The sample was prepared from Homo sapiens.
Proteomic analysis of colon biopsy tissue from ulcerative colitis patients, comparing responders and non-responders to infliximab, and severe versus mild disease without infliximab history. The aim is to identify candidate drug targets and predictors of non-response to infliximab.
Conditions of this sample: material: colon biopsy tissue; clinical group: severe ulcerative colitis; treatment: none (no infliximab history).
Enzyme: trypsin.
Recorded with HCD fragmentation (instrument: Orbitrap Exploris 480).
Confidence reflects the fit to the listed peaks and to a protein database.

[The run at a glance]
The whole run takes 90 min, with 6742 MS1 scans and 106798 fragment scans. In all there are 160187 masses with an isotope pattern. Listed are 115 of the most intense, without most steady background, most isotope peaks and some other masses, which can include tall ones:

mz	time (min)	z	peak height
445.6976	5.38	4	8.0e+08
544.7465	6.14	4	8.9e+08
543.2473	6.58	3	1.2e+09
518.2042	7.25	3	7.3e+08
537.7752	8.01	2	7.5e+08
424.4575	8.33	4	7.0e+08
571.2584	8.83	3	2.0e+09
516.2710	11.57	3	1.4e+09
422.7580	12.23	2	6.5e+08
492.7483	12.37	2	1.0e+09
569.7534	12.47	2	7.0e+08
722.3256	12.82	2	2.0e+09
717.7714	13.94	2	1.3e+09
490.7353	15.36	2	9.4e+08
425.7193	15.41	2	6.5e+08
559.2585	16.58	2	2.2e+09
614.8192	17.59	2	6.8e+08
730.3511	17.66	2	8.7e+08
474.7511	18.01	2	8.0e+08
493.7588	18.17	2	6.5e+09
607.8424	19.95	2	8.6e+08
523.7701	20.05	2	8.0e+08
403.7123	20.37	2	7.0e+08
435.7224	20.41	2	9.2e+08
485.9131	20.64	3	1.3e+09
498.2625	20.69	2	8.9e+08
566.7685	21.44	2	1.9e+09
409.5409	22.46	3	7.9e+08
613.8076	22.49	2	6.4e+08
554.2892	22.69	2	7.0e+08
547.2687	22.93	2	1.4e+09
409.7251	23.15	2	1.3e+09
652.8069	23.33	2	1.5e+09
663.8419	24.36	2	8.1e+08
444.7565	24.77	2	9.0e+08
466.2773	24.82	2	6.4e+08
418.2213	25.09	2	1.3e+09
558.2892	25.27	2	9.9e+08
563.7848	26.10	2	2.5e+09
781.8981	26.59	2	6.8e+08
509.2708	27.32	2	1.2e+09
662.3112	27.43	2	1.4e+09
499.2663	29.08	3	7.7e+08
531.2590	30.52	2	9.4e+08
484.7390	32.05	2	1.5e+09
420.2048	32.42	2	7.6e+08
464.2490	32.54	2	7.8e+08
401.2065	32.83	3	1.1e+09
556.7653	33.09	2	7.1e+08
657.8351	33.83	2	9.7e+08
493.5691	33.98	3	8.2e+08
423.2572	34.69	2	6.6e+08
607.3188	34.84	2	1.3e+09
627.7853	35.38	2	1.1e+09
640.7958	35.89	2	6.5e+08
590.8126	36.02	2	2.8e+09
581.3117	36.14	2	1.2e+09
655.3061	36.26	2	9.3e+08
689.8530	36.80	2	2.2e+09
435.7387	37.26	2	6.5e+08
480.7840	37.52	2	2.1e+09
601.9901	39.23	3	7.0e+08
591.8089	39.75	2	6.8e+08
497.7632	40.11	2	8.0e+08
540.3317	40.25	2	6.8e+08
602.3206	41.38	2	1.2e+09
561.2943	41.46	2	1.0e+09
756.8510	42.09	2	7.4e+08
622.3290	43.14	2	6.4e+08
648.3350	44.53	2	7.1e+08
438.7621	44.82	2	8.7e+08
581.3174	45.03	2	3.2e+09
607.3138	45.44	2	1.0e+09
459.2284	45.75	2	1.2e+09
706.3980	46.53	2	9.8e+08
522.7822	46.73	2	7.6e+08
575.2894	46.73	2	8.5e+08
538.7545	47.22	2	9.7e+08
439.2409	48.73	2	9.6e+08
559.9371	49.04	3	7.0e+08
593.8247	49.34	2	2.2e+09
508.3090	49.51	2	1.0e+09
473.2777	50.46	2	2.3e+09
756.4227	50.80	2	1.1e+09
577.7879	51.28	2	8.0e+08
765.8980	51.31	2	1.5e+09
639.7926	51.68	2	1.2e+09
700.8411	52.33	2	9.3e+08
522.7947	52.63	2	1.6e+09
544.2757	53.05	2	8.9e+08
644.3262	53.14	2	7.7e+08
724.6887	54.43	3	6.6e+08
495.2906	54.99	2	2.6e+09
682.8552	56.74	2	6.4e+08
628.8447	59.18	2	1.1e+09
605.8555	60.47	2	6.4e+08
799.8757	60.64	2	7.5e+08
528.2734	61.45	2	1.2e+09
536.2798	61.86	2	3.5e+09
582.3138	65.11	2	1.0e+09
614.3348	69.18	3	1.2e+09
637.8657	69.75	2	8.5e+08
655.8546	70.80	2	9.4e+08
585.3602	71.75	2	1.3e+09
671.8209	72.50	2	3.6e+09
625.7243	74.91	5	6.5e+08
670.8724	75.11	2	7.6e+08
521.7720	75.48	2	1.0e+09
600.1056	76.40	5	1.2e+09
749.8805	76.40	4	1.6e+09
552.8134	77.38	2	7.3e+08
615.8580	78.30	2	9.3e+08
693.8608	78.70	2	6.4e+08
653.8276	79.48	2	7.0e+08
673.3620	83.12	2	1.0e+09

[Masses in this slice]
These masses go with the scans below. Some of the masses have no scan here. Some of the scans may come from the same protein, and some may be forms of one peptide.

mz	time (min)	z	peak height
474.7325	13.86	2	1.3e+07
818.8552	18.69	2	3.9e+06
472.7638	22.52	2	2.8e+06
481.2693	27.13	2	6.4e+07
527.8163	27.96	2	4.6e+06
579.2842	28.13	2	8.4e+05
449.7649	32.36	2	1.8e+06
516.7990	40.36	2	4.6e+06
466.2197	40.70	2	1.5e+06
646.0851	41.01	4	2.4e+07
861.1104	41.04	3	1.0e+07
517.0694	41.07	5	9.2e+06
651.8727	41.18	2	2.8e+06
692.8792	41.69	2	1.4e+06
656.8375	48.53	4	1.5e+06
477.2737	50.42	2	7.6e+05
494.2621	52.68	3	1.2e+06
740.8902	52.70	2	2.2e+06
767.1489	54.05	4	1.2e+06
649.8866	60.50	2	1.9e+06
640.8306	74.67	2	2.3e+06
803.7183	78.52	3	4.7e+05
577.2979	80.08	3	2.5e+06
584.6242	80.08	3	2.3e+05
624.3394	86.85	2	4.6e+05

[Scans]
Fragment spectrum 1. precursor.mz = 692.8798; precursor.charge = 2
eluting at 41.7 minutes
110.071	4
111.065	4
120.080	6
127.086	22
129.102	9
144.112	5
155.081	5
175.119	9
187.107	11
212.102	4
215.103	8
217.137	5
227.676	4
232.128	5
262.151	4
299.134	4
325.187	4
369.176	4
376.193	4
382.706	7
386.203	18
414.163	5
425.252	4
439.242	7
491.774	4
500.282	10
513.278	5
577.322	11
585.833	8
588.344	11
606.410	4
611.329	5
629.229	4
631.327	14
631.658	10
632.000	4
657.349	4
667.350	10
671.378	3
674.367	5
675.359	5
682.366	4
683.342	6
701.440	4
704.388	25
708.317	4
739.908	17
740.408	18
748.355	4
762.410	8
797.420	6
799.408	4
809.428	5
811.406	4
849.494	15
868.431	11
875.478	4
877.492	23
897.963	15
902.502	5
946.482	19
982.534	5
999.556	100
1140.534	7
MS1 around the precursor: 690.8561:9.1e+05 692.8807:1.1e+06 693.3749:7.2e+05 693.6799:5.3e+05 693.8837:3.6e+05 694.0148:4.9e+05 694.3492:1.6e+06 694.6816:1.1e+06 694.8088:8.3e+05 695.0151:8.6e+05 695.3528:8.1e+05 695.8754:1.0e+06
Peak labels: y1 +R at 175.119, y2 +S at 262.151, y3 +N at 376.193, y5 +LV at 588.344, y6 +I at 701.440, y8 +SN at 902.502, y9 +P at 999.556, y9^2 at 500.282, y10^2 +K(carb) at 585.833, b2 +DV at 215.103, b3 +K(carb) at 386.203, b7 at 797.420, y9-NH3 at 982.534, y9-NH3^2 at 491.774, y10-NH3^2 at 577.322, b3-NH3 at 369.176, a2 at 187.107, int PSN at 299.134
Sequence: DVK(carb)PSNILVNSR - highly likely
Protein: Dual specificity mitogen-activated protein kinase kinase 2 (MAP2K2, P36507) (or a close relative)

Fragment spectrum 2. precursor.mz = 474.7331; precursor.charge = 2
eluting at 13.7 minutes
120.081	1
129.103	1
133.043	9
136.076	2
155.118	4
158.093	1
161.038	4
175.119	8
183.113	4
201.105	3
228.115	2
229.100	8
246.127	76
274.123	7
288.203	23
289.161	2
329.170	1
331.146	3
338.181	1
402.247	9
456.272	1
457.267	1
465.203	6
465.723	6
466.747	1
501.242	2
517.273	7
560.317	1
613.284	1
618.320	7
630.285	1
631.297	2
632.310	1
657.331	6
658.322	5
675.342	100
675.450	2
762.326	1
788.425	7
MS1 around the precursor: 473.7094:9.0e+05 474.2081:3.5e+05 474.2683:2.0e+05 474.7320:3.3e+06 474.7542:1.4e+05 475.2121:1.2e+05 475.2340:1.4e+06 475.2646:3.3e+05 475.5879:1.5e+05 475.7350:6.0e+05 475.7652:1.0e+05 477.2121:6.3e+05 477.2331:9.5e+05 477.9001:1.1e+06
Peak labels: y1 +R at 175.119, y2 +N at 289.161, y3 +L at 402.247, y4 +D at 517.273, y5 +T at 618.320, y6 +G at 675.342, y7 +I at 788.425, b2 +C(cam)I at 274.123, b3 +G at 331.146, y1-NH3 at 158.093, y6-H2O at 657.331, y6-NH3 at 658.322, y6-H2O^2 at 329.170, a1 at 133.043, a2 at 246.127, parent-H2O^2 at 465.723
Sequence: C(cam)IGTDLNR - almost certain
Protein: Mast cell carboxypeptidase A (CPA3, P15088) (or a close relative)

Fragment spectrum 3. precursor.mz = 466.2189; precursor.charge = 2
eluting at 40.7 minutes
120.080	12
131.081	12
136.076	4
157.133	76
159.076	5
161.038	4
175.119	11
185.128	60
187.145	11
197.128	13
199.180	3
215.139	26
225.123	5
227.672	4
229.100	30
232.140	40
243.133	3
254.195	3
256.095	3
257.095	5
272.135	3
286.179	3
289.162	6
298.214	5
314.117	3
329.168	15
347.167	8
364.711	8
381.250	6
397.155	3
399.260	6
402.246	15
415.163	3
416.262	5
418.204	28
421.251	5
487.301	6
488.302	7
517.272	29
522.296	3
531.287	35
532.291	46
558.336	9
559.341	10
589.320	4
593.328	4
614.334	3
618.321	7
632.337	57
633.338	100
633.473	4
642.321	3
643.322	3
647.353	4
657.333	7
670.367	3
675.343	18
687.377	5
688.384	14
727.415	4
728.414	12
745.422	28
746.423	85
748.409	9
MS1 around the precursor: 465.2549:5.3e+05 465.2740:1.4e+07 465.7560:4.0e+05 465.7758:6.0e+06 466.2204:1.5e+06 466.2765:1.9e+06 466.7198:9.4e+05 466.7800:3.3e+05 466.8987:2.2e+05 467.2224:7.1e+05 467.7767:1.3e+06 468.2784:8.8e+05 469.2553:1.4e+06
Against scan 2, this peptide measures about 17.03 Da lighter. Recurring here: scan 2's y1, y2, y3, y4, y5 and y6. Moved by the same mass: that scan's b2 to 257.095, b3 to 314.117.
Peak labels: y1 +R at 175.119, y2 +N at 289.162, y3 +L at 402.246, y4 +D at 517.272, y5 +T at 618.321, y6 +G at 675.343, b2 +C(pyrocam)I at 257.095, b3 +G at 314.117, b4 +T at 415.163, y2-NH3 at 272.135, y6-H2O at 657.333, y6-H2O^2 at 329.168, b4-H2O at 397.155, a2 at 229.100
Sequence: C(pyrocam)IGTDLNR - more likely than not
Protein: Mast cell carboxypeptidase A (CPA3, P15088) (or a close relative), if the peptide is right

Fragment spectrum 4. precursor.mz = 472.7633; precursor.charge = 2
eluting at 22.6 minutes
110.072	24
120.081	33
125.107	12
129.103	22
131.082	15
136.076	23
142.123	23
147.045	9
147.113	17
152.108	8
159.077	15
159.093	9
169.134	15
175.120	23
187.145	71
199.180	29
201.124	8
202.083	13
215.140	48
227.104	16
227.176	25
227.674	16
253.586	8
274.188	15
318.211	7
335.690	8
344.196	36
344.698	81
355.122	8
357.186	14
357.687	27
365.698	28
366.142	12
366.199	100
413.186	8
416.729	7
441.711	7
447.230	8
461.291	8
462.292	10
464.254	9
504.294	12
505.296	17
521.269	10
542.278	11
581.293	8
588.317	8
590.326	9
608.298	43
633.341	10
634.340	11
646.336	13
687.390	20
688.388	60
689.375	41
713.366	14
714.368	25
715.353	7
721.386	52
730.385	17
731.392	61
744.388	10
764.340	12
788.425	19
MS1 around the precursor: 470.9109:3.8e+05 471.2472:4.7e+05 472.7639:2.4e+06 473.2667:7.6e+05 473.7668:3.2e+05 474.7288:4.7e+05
Peak labels: y1 +K at 147.113, y2 +K(carb) at 318.211, y3 +W at 504.294, y4 +E at 633.341, y5 +P at 730.385, y5^2 at 365.698, b2 +LT at 215.140, y1-H2O at 129.103, y5-NH3 at 713.366, y5-NH3^2 at 357.186, a2 at 187.145, parent-NH3^2 at 464.254, Imm-W at 159.093
Sequence: LTPEWK(carb)K - highly likely
Protein: Protein disulfide-isomerase A6 (PDIA6, Q15084)

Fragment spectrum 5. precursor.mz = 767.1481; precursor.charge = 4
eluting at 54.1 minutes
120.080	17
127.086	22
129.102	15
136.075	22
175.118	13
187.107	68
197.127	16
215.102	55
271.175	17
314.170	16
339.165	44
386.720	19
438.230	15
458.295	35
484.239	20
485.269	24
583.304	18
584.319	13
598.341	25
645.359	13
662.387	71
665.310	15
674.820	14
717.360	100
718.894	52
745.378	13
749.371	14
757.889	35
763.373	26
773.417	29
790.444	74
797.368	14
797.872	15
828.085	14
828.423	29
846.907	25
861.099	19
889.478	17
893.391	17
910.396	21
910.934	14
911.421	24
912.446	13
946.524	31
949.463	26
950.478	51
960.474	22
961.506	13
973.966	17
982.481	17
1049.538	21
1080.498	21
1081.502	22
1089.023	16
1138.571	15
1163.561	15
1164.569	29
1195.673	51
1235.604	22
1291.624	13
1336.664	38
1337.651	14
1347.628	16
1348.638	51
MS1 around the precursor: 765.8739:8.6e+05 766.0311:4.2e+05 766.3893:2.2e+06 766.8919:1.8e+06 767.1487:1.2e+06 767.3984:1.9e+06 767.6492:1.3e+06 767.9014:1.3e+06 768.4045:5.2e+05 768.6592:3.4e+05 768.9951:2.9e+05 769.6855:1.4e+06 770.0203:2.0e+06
Peak labels: y4 at 458.295, y6 +GF at 662.387, y7 +Q at 790.444, y9 +GV at 946.524, y24^3 at 828.085, y25^3 +V at 861.099, b2 +DV at 215.102, b3 +V at 314.170, b4 +K(carb) at 485.269, b14^2 at 757.889, b22^2 at 1138.571, y1-H2O at 129.102, y6-NH3 at 645.359, y7-NH3 at 773.417, y7-H2O^2 at 386.720, b14-NH3^2 at 749.371, a2 at 187.107, Imm-F at 120.080, Imm-Y at 136.075, y24^3 isotope at 828.423
Sequence: DVVK(carb)VGAVDADKHHSLGGQYGVQGFPTIK - about even
Protein: Protein disulfide-isomerase A6 (PDIA6, Q15084), if the peptide is right

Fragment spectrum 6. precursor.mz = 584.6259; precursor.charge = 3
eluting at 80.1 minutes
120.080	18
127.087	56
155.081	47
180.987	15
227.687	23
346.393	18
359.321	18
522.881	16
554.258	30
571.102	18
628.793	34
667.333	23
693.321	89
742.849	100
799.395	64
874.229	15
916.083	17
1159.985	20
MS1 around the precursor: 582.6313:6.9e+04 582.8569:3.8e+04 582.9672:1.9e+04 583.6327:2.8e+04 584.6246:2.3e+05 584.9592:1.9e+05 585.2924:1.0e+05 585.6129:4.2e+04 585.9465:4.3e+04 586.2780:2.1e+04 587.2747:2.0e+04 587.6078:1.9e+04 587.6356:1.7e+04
Peak labels: y4 at 554.258, y5 +I at 667.333, y11^2 at 693.321, y12^2 +V at 742.849, y13^2 +I at 799.395, b2 +GP at 155.081, a2 at 127.087, Imm-F at 120.080
Sequence: GPIVESYIGFIESYR, carrying a sodium ion in place of a proton (+21.982 Da) at an undetermined site - about even
Protein: Dipeptidyl peptidase 3 (DPP3, Q9NY33), if the peptide is right

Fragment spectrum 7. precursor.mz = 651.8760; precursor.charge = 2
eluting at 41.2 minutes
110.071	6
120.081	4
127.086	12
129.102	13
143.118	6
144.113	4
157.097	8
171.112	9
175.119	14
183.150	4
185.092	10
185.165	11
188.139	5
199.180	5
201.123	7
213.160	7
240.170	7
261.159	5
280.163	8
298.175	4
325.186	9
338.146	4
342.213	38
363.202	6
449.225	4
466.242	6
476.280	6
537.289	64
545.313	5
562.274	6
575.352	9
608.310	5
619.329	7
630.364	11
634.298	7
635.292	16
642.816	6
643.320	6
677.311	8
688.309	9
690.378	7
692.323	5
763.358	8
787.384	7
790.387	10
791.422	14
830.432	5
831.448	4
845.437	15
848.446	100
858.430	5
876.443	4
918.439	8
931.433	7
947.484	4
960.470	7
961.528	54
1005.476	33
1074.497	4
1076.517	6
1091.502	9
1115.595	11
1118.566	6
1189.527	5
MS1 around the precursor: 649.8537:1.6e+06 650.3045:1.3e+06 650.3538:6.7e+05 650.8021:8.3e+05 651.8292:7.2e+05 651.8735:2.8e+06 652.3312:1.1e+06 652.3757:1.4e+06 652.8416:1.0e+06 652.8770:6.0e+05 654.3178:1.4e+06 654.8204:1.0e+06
Peak labels: y1 +R at 175.119, y3 +ST at 363.202, y4 +L at 476.280, y5 +V at 575.352, y6 +D at 690.378, y7 +T at 791.422, y8 +G at 848.446, y9 +I at 961.528, b2 +VA at 171.112, b3 +K(carb) at 342.213, y8-H2O at 830.432, y10-NH3 at 1115.595, b3-NH3 at 325.186, a2 at 143.118, int VL-CO at 185.165, int LS at 201.123, int VL at 213.160
Sequence: VAK(carb)IGTDVLSTR - highly likely
Protein: Mast cell carboxypeptidase A (CPA3, P15088)

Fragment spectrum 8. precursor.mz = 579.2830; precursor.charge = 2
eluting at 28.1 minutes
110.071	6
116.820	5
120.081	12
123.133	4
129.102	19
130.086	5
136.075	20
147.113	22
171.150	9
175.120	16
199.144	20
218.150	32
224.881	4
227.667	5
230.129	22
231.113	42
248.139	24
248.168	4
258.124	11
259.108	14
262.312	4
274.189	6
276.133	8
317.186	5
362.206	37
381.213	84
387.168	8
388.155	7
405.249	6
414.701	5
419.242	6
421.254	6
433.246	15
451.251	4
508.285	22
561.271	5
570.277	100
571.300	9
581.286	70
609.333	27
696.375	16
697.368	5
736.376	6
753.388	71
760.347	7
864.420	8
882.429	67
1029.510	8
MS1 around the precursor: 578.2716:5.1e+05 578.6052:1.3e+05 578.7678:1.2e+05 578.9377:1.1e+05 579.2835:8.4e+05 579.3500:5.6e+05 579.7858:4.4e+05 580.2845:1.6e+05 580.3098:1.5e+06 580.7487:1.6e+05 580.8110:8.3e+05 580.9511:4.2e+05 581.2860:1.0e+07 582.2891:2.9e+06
Peak labels: y1 +R at 175.120, y2 +V at 274.189, y3 +F at 421.254, y4 +S at 508.285, y5 +T at 609.333, y6 +S at 696.375, y7 +G at 753.388, y8 +E at 882.429, y9 +F at 1029.510, b2 +QF at 276.133, y7-NH3 at 736.376, y8-H2O at 864.420, b2-H2O at 258.124, b2-NH3 at 259.108, b3-H2O at 387.168, b3-NH3 at 388.155, a2 at 248.139, parent-H2O^2 at 570.277, Imm-F at 120.081
Sequence: QFEGSTSFVR - almost certain
Protein: Syntaxin-binding protein 6 (STXBP6, Q8NFX7)

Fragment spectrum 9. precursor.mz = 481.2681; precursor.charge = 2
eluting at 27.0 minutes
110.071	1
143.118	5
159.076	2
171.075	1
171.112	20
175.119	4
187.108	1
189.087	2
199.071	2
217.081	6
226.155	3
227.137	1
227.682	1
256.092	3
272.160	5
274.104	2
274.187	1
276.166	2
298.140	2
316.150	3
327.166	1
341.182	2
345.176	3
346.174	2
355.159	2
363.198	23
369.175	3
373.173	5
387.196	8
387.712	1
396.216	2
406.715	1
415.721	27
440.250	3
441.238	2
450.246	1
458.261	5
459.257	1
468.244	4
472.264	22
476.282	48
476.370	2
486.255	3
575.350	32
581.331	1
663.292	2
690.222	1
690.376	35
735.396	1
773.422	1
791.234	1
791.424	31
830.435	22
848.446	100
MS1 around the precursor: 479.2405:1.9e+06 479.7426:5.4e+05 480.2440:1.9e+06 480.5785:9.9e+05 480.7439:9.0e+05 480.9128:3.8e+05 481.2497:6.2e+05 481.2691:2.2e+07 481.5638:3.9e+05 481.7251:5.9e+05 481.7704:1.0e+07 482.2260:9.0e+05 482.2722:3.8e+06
Compared with scan 7, this peptide measures about 341.22 Da lighter. Recurring here: scan 7's y1, y3, y4, y5, y6, y7 and y8.
Peak labels: y1 +R at 175.119, y2 +T at 276.166, y3 +S at 363.198, y4 +L at 476.282, y5 +V at 575.350, y6 +D at 690.376, y7 +T at 791.424, y7^2 at 396.216, y8 +G at 848.446, b2 +IG at 171.112, b3 +T at 272.160, b5 +DV at 486.255, y3-NH3 at 346.174, y4-NH3 at 459.257, y8-H2O at 830.435, y8-H2O^2 at 415.721, b4-H2O at 369.175, b5-H2O at 468.244, b6-H2O at 581.331, a2 at 143.118, a5 at 458.261, parent-H2O^2 at 472.264, int GT at 159.076, int ST-H2O at 171.075, int ST at 189.087, int TD-H2O at 199.071, int TD at 217.081, int GTD-H2O at 256.092, int GTD at 274.104, int TDV-H2O at 298.140, int TDV at 316.150, int GTDV at 373.173
Sequence: IGTDVLSTR - almost certain
Protein: Mast cell carboxypeptidase A (CPA3, P15088)

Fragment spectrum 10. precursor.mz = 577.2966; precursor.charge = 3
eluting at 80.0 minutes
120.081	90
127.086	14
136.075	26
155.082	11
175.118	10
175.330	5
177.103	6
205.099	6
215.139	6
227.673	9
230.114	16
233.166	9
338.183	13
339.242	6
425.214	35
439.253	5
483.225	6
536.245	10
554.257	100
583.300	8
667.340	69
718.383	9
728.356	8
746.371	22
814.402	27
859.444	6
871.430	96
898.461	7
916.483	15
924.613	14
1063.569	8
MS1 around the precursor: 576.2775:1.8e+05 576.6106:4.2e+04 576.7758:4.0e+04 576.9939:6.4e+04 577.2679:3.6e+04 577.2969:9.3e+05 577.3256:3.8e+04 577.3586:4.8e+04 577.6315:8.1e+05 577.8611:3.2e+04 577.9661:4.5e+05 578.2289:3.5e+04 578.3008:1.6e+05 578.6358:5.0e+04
Peak labels: y1 +R at 175.118, y2 +Y at 338.183, y3 +S at 425.214, y4 +E at 554.257, y5 +I at 667.340, y6 +F at 814.402, y7 +G at 871.430, b2 +GP at 155.082, b6 at 583.300, b7 +Y at 746.371, b8 +I at 859.444, b9 +G at 916.483, y4-H2O at 536.245, b7-H2O at 728.356, b9-H2O at 898.461, a2 at 127.086, int PIVE at 439.253, Imm-F at 120.081, Imm-Y at 136.075
Sequence: GPIVESYIGFIESYR - almost certain
Protein: Dipeptidyl peptidase 3 (DPP3, Q9NY33)

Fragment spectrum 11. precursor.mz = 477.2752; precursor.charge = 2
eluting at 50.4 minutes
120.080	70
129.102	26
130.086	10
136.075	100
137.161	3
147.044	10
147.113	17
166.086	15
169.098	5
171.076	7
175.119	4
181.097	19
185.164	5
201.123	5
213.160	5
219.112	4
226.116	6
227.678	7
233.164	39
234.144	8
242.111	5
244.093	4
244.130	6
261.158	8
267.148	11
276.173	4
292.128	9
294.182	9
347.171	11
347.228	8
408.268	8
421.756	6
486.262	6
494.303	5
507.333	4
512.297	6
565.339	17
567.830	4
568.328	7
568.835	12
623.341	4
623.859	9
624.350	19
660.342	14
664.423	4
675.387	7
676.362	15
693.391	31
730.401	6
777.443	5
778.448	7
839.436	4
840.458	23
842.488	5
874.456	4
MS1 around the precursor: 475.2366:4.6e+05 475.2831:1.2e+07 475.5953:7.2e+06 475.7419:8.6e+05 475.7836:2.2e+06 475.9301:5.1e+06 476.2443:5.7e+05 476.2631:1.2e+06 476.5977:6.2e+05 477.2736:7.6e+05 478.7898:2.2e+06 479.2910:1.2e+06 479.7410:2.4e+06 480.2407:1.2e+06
Peak labels: y1 +K at 147.113, y2 +S at 234.144, y3 +L at 347.228, y5 +AF at 565.339, y6 +Q at 693.391, y7 +F at 840.458, b2 +IF at 261.158, y1-H2O at 129.102, y1-NH3 at 130.086, y6-H2O at 675.387, y6-NH3 at 676.362, a2 at 233.164, int FQA at 347.171, Imm-F at 120.080
Sequence: IFQAFLSK - almost certain
Protein: Plexin-C1 (PLXNC1, O60486)

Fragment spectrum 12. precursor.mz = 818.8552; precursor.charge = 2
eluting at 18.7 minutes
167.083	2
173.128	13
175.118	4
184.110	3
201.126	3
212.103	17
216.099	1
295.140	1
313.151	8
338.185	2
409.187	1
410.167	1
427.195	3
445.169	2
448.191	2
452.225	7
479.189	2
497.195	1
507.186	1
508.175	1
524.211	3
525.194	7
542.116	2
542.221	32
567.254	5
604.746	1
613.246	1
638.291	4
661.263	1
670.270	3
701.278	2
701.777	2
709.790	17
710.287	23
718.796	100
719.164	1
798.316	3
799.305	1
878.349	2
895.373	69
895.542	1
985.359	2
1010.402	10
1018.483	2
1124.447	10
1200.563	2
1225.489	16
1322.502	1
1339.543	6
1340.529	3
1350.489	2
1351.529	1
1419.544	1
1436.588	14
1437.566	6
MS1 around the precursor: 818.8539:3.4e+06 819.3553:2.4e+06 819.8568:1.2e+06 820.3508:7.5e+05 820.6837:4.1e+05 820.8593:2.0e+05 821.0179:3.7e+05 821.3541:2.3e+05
Peak labels: y1 +R at 175.118, y2 +Y at 338.185, y3 +N at 452.225, y4 +D at 567.254, y5 +A at 638.291, y6 +C(cam) at 798.316, y7 +P at 895.373, y7^2 at 448.191, y8 +D at 1010.402, y9 +N at 1124.447, y10 +T at 1225.489, y10^2 at 613.246, y11 +N at 1339.543, y11^2 at 670.270, y12 +P at 1436.588, y12^2 at 718.796, b2 +SI at 201.126, y7-NH3 at 878.349, y8-NH3^2 at 497.195, y10-NH3^2 at 604.746, y11-NH3 at 1322.502, y11-H2O^2 at 661.263, y12-NH3 at 1419.544, y12-H2O^2 at 709.790, y12-NH3^2 at 710.287, a2 at 173.128, int PN-CO at 184.110, int PN at 212.103, int NT at 216.099, int PNT-H2O at 295.140, int PNT at 313.151, int PNTN at 427.195, int NTND at 445.169, int PNTND at 542.221
Sequence: SIPNTNDPC(cam)ADNYR - almost certain
Protein: Mast cell carboxypeptidase A (CPA3, P15088)

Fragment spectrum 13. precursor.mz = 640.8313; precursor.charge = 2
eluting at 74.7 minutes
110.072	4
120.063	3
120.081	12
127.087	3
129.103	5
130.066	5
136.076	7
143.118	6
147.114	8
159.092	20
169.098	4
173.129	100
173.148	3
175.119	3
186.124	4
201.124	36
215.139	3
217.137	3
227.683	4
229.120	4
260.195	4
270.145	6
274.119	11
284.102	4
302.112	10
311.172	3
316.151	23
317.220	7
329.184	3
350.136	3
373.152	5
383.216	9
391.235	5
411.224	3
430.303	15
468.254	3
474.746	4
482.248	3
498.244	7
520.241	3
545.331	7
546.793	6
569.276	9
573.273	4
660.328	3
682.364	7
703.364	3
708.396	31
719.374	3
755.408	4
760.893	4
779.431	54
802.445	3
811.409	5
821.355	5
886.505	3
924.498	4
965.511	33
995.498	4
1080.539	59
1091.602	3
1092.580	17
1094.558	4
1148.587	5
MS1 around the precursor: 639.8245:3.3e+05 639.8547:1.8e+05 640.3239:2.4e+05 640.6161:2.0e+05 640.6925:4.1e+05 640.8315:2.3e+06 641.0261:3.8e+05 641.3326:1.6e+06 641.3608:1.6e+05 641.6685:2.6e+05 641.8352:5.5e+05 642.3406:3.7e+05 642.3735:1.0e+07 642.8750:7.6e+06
Peak labels: y1 +K at 147.114, y2 +I at 260.195, y3 +G at 317.220, y4 +L at 430.303, y5 +D at 545.331, y6 +Y at 708.396, y7 +A at 779.431, y8 +W at 965.511, y9 +D at 1080.539, b2 +SL at 201.124, b3 +D at 316.151, b5 +WA at 573.273, y1-H2O at 129.103, y8-NH3^2 at 474.746, a2 at 173.129, int LD at 229.120, int DW-CO at 274.119, int DW at 302.112, int AYD at 350.136, int DWA at 373.152, Imm-Y at 136.076, Imm-W at 159.092
Sequence: SLDWAYDLGIK - almost certain
Protein: Mast cell carboxypeptidase A (CPA3, P15088)

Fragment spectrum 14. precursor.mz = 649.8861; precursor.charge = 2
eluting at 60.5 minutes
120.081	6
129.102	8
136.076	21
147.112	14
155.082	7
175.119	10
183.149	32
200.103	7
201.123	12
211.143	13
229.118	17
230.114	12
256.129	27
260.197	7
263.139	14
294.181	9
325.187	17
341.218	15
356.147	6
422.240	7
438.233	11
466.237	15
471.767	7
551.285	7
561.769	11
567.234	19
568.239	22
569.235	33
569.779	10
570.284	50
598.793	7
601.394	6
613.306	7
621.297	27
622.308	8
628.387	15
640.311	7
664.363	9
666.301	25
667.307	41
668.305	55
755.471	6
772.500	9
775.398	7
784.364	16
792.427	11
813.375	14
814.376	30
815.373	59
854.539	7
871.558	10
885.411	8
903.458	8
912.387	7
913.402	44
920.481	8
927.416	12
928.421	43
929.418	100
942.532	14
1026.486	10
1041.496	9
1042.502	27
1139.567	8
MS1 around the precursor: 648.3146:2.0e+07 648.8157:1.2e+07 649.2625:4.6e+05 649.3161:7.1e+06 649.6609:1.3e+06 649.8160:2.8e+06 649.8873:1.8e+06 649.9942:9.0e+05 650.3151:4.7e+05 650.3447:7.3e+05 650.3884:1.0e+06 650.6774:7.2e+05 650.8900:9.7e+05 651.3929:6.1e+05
Peak labels: y1 +K at 147.112, y2 +L at 260.197, y5 +ELV at 601.394, y6 +K(carb) at 772.500, y7 +V at 871.558, b2 +LD at 229.118, y1-H2O at 129.102, y6-NH3 at 755.471, y7-NH3 at 854.539, a2 at 201.123
Sequence: LDAQVK(carb)ELVLK - about even
Protein: Dolichyl-diphosphooligosaccharide--protein glycosyltransferase subunit 1 (RPN1, P04843), if the peptide is right

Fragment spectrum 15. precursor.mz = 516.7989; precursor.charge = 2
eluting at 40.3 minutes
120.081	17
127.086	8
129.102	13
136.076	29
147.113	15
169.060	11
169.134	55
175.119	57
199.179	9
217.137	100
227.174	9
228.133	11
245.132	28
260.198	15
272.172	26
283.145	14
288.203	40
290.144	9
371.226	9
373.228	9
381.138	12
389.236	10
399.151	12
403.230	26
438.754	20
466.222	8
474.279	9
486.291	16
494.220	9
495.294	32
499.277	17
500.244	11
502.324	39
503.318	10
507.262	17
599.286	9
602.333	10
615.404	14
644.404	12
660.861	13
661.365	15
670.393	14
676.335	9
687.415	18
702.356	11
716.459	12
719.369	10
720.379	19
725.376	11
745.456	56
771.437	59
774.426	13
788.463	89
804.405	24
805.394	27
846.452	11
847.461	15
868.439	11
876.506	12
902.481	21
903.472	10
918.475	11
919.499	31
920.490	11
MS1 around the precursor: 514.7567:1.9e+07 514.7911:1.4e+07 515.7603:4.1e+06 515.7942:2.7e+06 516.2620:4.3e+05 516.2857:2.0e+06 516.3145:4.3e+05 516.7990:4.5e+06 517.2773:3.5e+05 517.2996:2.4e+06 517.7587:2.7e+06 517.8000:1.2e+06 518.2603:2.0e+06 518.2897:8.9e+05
Peak labels: y1 +R at 175.119, y2 +D at 290.144, y3 +L at 403.230, y5 +K(carb)L at 687.415, y6 +T at 788.463, y7 +M at 919.499, b2 +IM at 245.132, y5-NH3 at 670.393, y6-NH3 at 771.437, y7-NH3 at 902.481, a2 at 217.137
Sequence: IMTK(carb)LLDR - highly likely
Protein: Mast cell carboxypeptidase A (CPA3, P15088)

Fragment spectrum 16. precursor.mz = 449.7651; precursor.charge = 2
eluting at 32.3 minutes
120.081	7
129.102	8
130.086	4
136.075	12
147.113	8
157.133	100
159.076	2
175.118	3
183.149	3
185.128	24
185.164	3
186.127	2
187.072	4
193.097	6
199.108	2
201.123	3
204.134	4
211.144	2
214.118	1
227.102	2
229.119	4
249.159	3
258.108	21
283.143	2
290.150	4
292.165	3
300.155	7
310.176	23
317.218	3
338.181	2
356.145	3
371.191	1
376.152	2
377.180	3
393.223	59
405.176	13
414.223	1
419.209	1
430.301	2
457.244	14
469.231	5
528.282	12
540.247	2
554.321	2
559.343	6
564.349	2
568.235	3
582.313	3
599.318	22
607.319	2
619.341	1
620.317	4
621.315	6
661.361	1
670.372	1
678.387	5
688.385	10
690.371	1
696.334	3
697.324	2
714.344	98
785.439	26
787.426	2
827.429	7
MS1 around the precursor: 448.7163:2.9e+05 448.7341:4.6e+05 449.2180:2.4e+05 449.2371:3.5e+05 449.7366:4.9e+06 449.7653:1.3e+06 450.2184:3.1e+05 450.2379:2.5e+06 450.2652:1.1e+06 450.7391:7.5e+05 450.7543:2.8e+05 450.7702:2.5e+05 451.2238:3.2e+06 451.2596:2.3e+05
Peak labels: y1 +K at 147.113, y2 +G at 204.134, y3 +L at 317.218, y4 +I at 430.301, y5 +E at 559.343, y6 +E at 688.385, y7 +P at 785.439, y7^2 at 393.223, b2 +IP at 211.144, b4 +EE at 469.231, b5 +I at 582.313, y1-H2O at 129.102, y1-NH3 at 130.086, y6-H2O at 670.372, a2 at 183.149, a5 at 554.321, int PEE at 356.145
Sequence: IPEEILGK - almost certain
Protein: Dual specificity mitogen-activated protein kinase kinase 2 (MAP2K2, P36507) (or a close relative)
Probable co-eluting peptide: ALDAAFYK, 2+, precursor 449.74. Ions: b2 at 185.128, b3 at 300.155, y2 at 310.176, b4 at 371.191, y3 at 457.244, y4 at 528.282, y5 at 599.318, y6 at 714.344, y7 at 827.429

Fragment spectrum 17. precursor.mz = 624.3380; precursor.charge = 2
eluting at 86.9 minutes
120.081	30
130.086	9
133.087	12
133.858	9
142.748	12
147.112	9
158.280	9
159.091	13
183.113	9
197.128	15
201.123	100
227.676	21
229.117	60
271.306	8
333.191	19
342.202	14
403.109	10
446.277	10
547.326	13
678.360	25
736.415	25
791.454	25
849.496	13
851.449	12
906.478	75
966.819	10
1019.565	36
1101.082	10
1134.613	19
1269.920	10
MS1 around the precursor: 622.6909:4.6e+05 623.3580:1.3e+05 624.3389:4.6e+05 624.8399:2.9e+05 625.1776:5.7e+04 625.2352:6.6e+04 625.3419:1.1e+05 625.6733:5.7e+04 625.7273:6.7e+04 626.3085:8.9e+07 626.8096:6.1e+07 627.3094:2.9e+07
Peak labels: y1 +K at 147.112, y2 +W at 333.191, y3 +L at 446.277, y4 +T at 547.326, y5 +M at 678.360, y6 +L at 791.454, y7 +D at 906.478, y8 +I at 1019.565, b2 +DL at 229.117, b3 +I at 342.202, y1-NH3 at 130.086, a2 at 201.123, Imm-W at 159.091
Sequence: DLIDLMTLWK - almost certain
Protein: F-box only protein 6 (FBXO6, Q9NRD1)

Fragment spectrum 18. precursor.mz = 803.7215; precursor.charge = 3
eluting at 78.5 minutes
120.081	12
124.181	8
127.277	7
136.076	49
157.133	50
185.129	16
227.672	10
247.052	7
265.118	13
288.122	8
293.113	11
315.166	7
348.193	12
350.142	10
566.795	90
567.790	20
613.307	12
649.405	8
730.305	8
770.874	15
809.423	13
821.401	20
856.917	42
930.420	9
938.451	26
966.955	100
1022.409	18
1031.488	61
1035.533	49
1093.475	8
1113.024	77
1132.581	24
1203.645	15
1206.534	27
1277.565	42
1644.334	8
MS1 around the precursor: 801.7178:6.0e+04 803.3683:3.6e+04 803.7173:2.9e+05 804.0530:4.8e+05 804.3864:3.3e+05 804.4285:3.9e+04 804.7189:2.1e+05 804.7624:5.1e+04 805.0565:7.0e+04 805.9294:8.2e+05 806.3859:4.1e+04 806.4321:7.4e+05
Peak labels: y5 at 649.405, y6 +C(cam) at 809.423, y8 +PE at 1035.533, y9 +P at 1132.581, y9^2 at 566.795, y13^2 at 770.874, y14^2 +T at 821.401, y15^2 +A at 856.917, y16^2 +Y at 938.451, y17^2 +G at 966.955, y18^2 +E at 1031.488, y19^2 +Y at 1113.024, b2 +AL at 185.129, b3 +Y at 348.193, b11 at 1206.534, b12 +A at 1277.565, a2 at 157.133, int YE-CO at 265.118, int YE at 293.113, Imm-F at 120.081, Imm-Y at 136.076
Sequence: ALYEGYATVTDAPPEC(cam)FLTLR and a sodium ion in place of a proton (+21.982 Da), position not fixed by the fragments - highly likely
Protein: Dipeptidyl peptidase 3 (DPP3, Q9NY33)

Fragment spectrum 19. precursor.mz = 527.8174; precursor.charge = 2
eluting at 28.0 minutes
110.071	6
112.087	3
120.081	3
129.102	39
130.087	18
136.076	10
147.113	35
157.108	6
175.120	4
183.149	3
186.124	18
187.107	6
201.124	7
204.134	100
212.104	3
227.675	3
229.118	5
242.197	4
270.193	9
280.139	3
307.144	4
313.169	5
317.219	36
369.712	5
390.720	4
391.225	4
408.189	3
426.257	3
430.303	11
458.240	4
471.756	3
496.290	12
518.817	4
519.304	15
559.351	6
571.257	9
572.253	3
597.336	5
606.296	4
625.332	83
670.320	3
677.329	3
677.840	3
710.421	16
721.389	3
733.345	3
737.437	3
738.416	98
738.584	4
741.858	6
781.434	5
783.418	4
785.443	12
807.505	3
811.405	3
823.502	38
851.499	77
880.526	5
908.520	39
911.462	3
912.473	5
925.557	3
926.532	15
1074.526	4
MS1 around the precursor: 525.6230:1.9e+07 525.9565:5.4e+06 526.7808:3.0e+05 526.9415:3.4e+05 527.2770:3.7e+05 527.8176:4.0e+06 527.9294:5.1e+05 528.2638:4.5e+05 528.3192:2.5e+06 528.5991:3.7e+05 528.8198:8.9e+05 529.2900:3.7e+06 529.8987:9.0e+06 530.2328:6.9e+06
Compared with scan 16, the neutral mass is about 156.10 Da heavier. Recurring here: scan 16's y1, y2, y3, y4, y5 and y7. Moved by the same mass: that scan's b4 to 625.332 (b5 here), b5 to 738.416 (b6 here).
Peak labels: y1 +K at 147.113, y2 +G at 204.134, y3 +L at 317.219, y4 +I at 430.303, y5 +E at 559.351, y7 +PE at 785.443, b2 +RI at 270.193, b4 +PE at 496.290, b5 +E at 625.332, b5^2 at 313.169, b6 +I at 738.416, b6^2 at 369.712, b7 +L at 851.499, b7^2 at 426.257, b8 +G at 908.520, y1-H2O at 129.102, y1-NH3 at 130.087, y2-H2O at 186.124, y2-NH3 at 187.107, b6-NH3 at 721.389, a2 at 242.197, a5 at 597.336, a6 at 710.421, a7 at 823.502, a8 at 880.526, parent-H2O^2 at 518.817, parent-NH3^2 at 519.304, Imm-R-NH3 at 112.087
Sequence: RIPEEILGK - almost certain
Protein: Dual specificity mitogen-activated protein kinase kinase 2 (MAP2K2, P36507)
Probable co-eluting peptide: VEAAHYQLVYTC(cam)K, 3+, precursor 527.93. Ions: b2 at 229.118, y2 at 307.144, y3 at 408.189, y4 at 571.257, y5 at 670.320, y7 at 911.462, y8 at 1074.526

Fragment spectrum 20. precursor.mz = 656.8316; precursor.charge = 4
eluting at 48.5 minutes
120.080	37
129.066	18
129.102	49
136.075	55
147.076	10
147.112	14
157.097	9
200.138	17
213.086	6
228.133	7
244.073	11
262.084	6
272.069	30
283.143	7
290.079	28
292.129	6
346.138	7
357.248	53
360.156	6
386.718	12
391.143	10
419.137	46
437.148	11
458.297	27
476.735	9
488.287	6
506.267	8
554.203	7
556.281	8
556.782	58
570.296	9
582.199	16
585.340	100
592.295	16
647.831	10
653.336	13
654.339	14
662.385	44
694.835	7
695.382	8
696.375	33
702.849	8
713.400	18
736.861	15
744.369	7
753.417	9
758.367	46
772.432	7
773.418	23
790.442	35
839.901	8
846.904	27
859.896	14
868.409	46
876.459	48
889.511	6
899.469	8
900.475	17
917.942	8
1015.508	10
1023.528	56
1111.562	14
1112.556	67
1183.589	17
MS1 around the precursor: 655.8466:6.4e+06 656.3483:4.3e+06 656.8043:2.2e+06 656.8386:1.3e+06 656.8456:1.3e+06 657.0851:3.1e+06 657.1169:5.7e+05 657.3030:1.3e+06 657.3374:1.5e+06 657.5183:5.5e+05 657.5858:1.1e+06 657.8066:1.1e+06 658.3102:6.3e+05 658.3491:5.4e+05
Peak labels: y1 +K at 147.112, y4 +PTI at 458.297, y6 +GF at 662.385, y7 +Q at 790.442, y8 +V at 889.511, b2 +VG at 157.097, b3 +A at 228.133, b15^2 at 758.367, b16^2 +Y at 839.901, b17^2 +G at 868.409, b18^2 +V at 917.942, y7-H2O at 772.432, y7-NH3 at 773.418, y7-H2O^2 at 386.718, b17-NH3^2 at 859.896, a2 at 129.102, a3 at 200.138, Imm-F at 120.080, Imm-Y at 136.075
Sequence: VGAVDADK(carb)HHSLGGQYGVQGFPTIK - less likely
Protein: Protein disulfide-isomerase A6 (PDIA6, Q15084), if the peptide is right

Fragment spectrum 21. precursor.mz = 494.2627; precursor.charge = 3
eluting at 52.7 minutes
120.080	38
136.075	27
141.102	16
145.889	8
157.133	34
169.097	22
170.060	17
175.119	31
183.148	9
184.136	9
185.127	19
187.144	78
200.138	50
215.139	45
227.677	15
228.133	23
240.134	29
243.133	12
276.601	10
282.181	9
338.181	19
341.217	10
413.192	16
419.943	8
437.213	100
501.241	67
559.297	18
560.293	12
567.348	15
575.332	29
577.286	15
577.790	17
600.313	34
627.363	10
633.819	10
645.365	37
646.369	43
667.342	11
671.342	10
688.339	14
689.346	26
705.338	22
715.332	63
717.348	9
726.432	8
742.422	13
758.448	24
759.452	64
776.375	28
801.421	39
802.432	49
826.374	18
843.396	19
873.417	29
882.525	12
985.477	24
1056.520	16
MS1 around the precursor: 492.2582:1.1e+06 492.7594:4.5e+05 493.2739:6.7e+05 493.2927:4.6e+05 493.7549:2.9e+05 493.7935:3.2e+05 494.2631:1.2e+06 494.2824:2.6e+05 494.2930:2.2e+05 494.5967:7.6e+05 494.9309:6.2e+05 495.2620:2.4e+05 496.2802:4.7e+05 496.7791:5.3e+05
Peak labels: y1 +R at 175.119, y2 +Y at 338.181, y3 +Y at 501.241, y4 +V at 600.313, y5 +D at 715.332, y6 +Q at 843.396, y8 +AA at 985.477, y9 +A at 1056.520, y10^2 +P at 577.286, y11^2 +L at 633.819, b2 +TI at 215.139, b6 at 567.348, y6-NH3 at 826.374, y6-H2O^2 at 413.192, a2 at 187.144, int PAA at 240.134, int LPA at 282.181, Imm-Y at 136.075, y10^2 isotope at 577.790
Sequence: TILPAAAQDVYYR - almost certain
Protein: Dolichyl-diphosphooligosaccharide--protein glycosyltransferase subunit 1 (RPN1, P04843)

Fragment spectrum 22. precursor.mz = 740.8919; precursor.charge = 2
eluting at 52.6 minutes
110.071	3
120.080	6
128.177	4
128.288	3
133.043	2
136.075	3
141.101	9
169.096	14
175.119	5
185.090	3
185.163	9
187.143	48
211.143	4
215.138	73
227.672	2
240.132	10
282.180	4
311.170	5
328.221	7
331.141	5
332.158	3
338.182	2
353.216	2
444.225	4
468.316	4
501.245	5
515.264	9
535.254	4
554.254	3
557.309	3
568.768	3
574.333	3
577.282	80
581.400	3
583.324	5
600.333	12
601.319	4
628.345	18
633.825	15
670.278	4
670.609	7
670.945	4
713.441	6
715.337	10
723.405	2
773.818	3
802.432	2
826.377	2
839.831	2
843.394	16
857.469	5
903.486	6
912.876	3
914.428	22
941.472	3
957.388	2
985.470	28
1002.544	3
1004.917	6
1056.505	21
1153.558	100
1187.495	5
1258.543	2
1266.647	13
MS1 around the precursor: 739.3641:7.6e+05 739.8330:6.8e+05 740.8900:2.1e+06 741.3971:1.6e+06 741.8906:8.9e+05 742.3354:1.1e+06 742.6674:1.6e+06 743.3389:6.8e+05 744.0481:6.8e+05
The same neutral mass as scan 21, in a different charge state and at about the same time. The peaks in common include scan 21's y2, y3, y5, y6, y8, y9, y10^2 and y11^2.
Peak labels: y1 +R at 175.119, y2 +Y at 338.182, y3 +Y at 501.245, y5 +DV at 715.337, y6 +Q at 843.394, y7 +A at 914.428, y8 +A at 985.470, y9 +A at 1056.505, y10 +P at 1153.558, y10^2 at 577.282, y11 +L at 1266.647, y11^2 at 633.825, b2 +TI at 215.138, b3 +L at 328.221, y10-NH3^2 at 568.768, a2 at 187.143, int PA-CO at 141.101, int PA at 169.096, int LP at 211.143, int PAA at 240.132, int LPA at 282.180, int PAAA at 311.170, int LPAA at 353.216, int PAAAQD at 554.254, Imm-Y at 136.075
Sequence: TILPAAAQDVYYR - almost certain
Protein: Dolichyl-diphosphooligosaccharide--protein glycosyltransferase subunit 1 (RPN1, P04843)

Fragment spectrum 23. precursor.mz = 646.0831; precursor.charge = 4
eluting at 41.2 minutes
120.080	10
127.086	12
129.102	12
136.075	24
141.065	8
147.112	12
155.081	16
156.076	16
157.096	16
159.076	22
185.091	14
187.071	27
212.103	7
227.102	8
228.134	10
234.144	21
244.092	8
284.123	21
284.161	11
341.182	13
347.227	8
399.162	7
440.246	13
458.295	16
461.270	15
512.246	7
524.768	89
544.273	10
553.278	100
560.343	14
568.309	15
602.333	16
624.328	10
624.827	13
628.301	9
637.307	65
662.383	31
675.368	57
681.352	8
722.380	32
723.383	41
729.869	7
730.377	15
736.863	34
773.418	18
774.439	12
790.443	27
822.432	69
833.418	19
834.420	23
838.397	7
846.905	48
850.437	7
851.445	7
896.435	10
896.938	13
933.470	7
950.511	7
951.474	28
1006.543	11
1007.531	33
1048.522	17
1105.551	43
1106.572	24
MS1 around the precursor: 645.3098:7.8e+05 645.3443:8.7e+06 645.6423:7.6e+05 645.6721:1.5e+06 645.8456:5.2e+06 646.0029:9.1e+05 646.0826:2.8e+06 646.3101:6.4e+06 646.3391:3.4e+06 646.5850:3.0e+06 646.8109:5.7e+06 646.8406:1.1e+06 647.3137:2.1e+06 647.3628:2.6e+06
Peak labels: y1 +K at 147.112, y4 +PTI at 458.295, y6 +GF at 662.383, y7 +Q at 790.443, b2 +VG at 157.096, b3 +A at 228.134, b15^2 at 736.863, b17^2 +YG at 846.905, b18^2 +V at 896.435, y7-NH3 at 773.418, b17-NH3^2 at 838.397, a2 at 129.102, Imm-F at 120.080, Imm-Y at 136.075, b18^2 isotope at 896.938
Sequence: VGAVDADKHHSLGGQYGVQGFPTIK - highly likely
Protein: Protein disulfide-isomerase A6 (PDIA6, Q15084)
Probable co-eluting peptide: GEGPEFDVNLSK, 2+, precursor 646.31. Ions: b2 at 187.071, y2 at 234.144, b3 at 244.092, y3 at 347.227, y4 at 461.270, y6 at 675.368, y7 at 822.432, y8 at 951.474, y9 at 1048.522, y10 at 1105.551

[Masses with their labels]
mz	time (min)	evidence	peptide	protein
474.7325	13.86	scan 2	C(cam)IGTDLNR	CPA3 (or a close relative)
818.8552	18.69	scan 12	SIPNTNDPC(cam)ADNYR	CPA3
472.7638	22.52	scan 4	LTPEWK(carb)K	PDIA6
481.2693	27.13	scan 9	IGTDVLSTR	CPA3
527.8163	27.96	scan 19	RIPEEILGK	MAP2K2
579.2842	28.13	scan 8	QFEGSTSFVR	STXBP6
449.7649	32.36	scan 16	IPEEILGK	MAP2K2 (or a close relative)
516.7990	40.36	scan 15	IMTK(carb)LLDR	CPA3
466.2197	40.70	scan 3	C(pyrocam)IGTDLNR (uncertain)	CPA3 (or a close relative), if the peptide is right
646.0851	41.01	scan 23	VGAVDADKHHSLGGQYGVQGFPTIK	PDIA6
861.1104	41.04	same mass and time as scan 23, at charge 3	VGAVDADKHHSLGGQYGVQGFPTIK	PDIA6
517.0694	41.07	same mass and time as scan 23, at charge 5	VGAVDADKHHSLGGQYGVQGFPTIK	PDIA6
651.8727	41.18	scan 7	VAK(carb)IGTDVLSTR	CPA3
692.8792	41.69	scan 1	DVK(carb)PSNILVNSR	MAP2K2 (or a close relative)
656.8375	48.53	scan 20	VGAVDADK(carb)HHSLGGQYGVQGFPTIK (only a guess)	PDIA6, if the peptide is right
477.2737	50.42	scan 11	IFQAFLSK	PLXNC1
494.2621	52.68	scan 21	TILPAAAQDVYYR	RPN1
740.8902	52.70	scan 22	TILPAAAQDVYYR	RPN1
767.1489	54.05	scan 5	DVVK(carb)VGAVDADKHHSLGGQYGVQGFPTIK (only a guess)	PDIA6, if the peptide is right
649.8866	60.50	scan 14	LDAQVK(carb)ELVLK (only a guess)	RPN1, if the peptide is right
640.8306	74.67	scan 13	SLDWAYDLGIK	CPA3
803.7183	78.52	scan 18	ALYEGYATVTDAPPEC(cam)FLTLR plus a sodium ion in place of a proton (+21.982 Da), site not determined	DPP3
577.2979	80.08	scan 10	GPIVESYIGFIESYR	DPP3
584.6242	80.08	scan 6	GPIVESYIGFIESYR + a sodium ion in place of a proton (+21.982 Da) (site open) (only a guess)	DPP3, if the peptide is right
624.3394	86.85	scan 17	DLIDLMTLWK	FBXO6

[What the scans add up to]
- Scans 1, 16 and 19: 3 peptides of Dual specificity mitogen-activated protein kinase kinase 2 (MAP2K2, P36507). These scans cover residues 164-172 and 194-205 of its 400 residues. 2 of the peptides could also come from a close relative.
- Scans 2, 7, 9, 12, 13 and 15: 6 peptides of Mast cell carboxypeptidase A (CPA3, P15088). These scans cover residues 202-209, 245-252, 260-273, 330-341 and 362-372 of its 417 residues. 1 of the peptides could also come from a close relative. Scan 3 may belong here too.
- Scans 4 and 23: 2 peptides of Protein disulfide-isomerase A6 (PDIA6, Q15084). These scans cover residues 61-67 and 78-102 of its 440 residues. Scans 5 and 20 may belong here too.
- Scans 10 and 18: 2 peptides of Dipeptidyl peptidase 3 (DPP3, Q9NY33). These scans cover residues 305-319 and 639-659 of its 737 residues. Scan 6 may belong here too.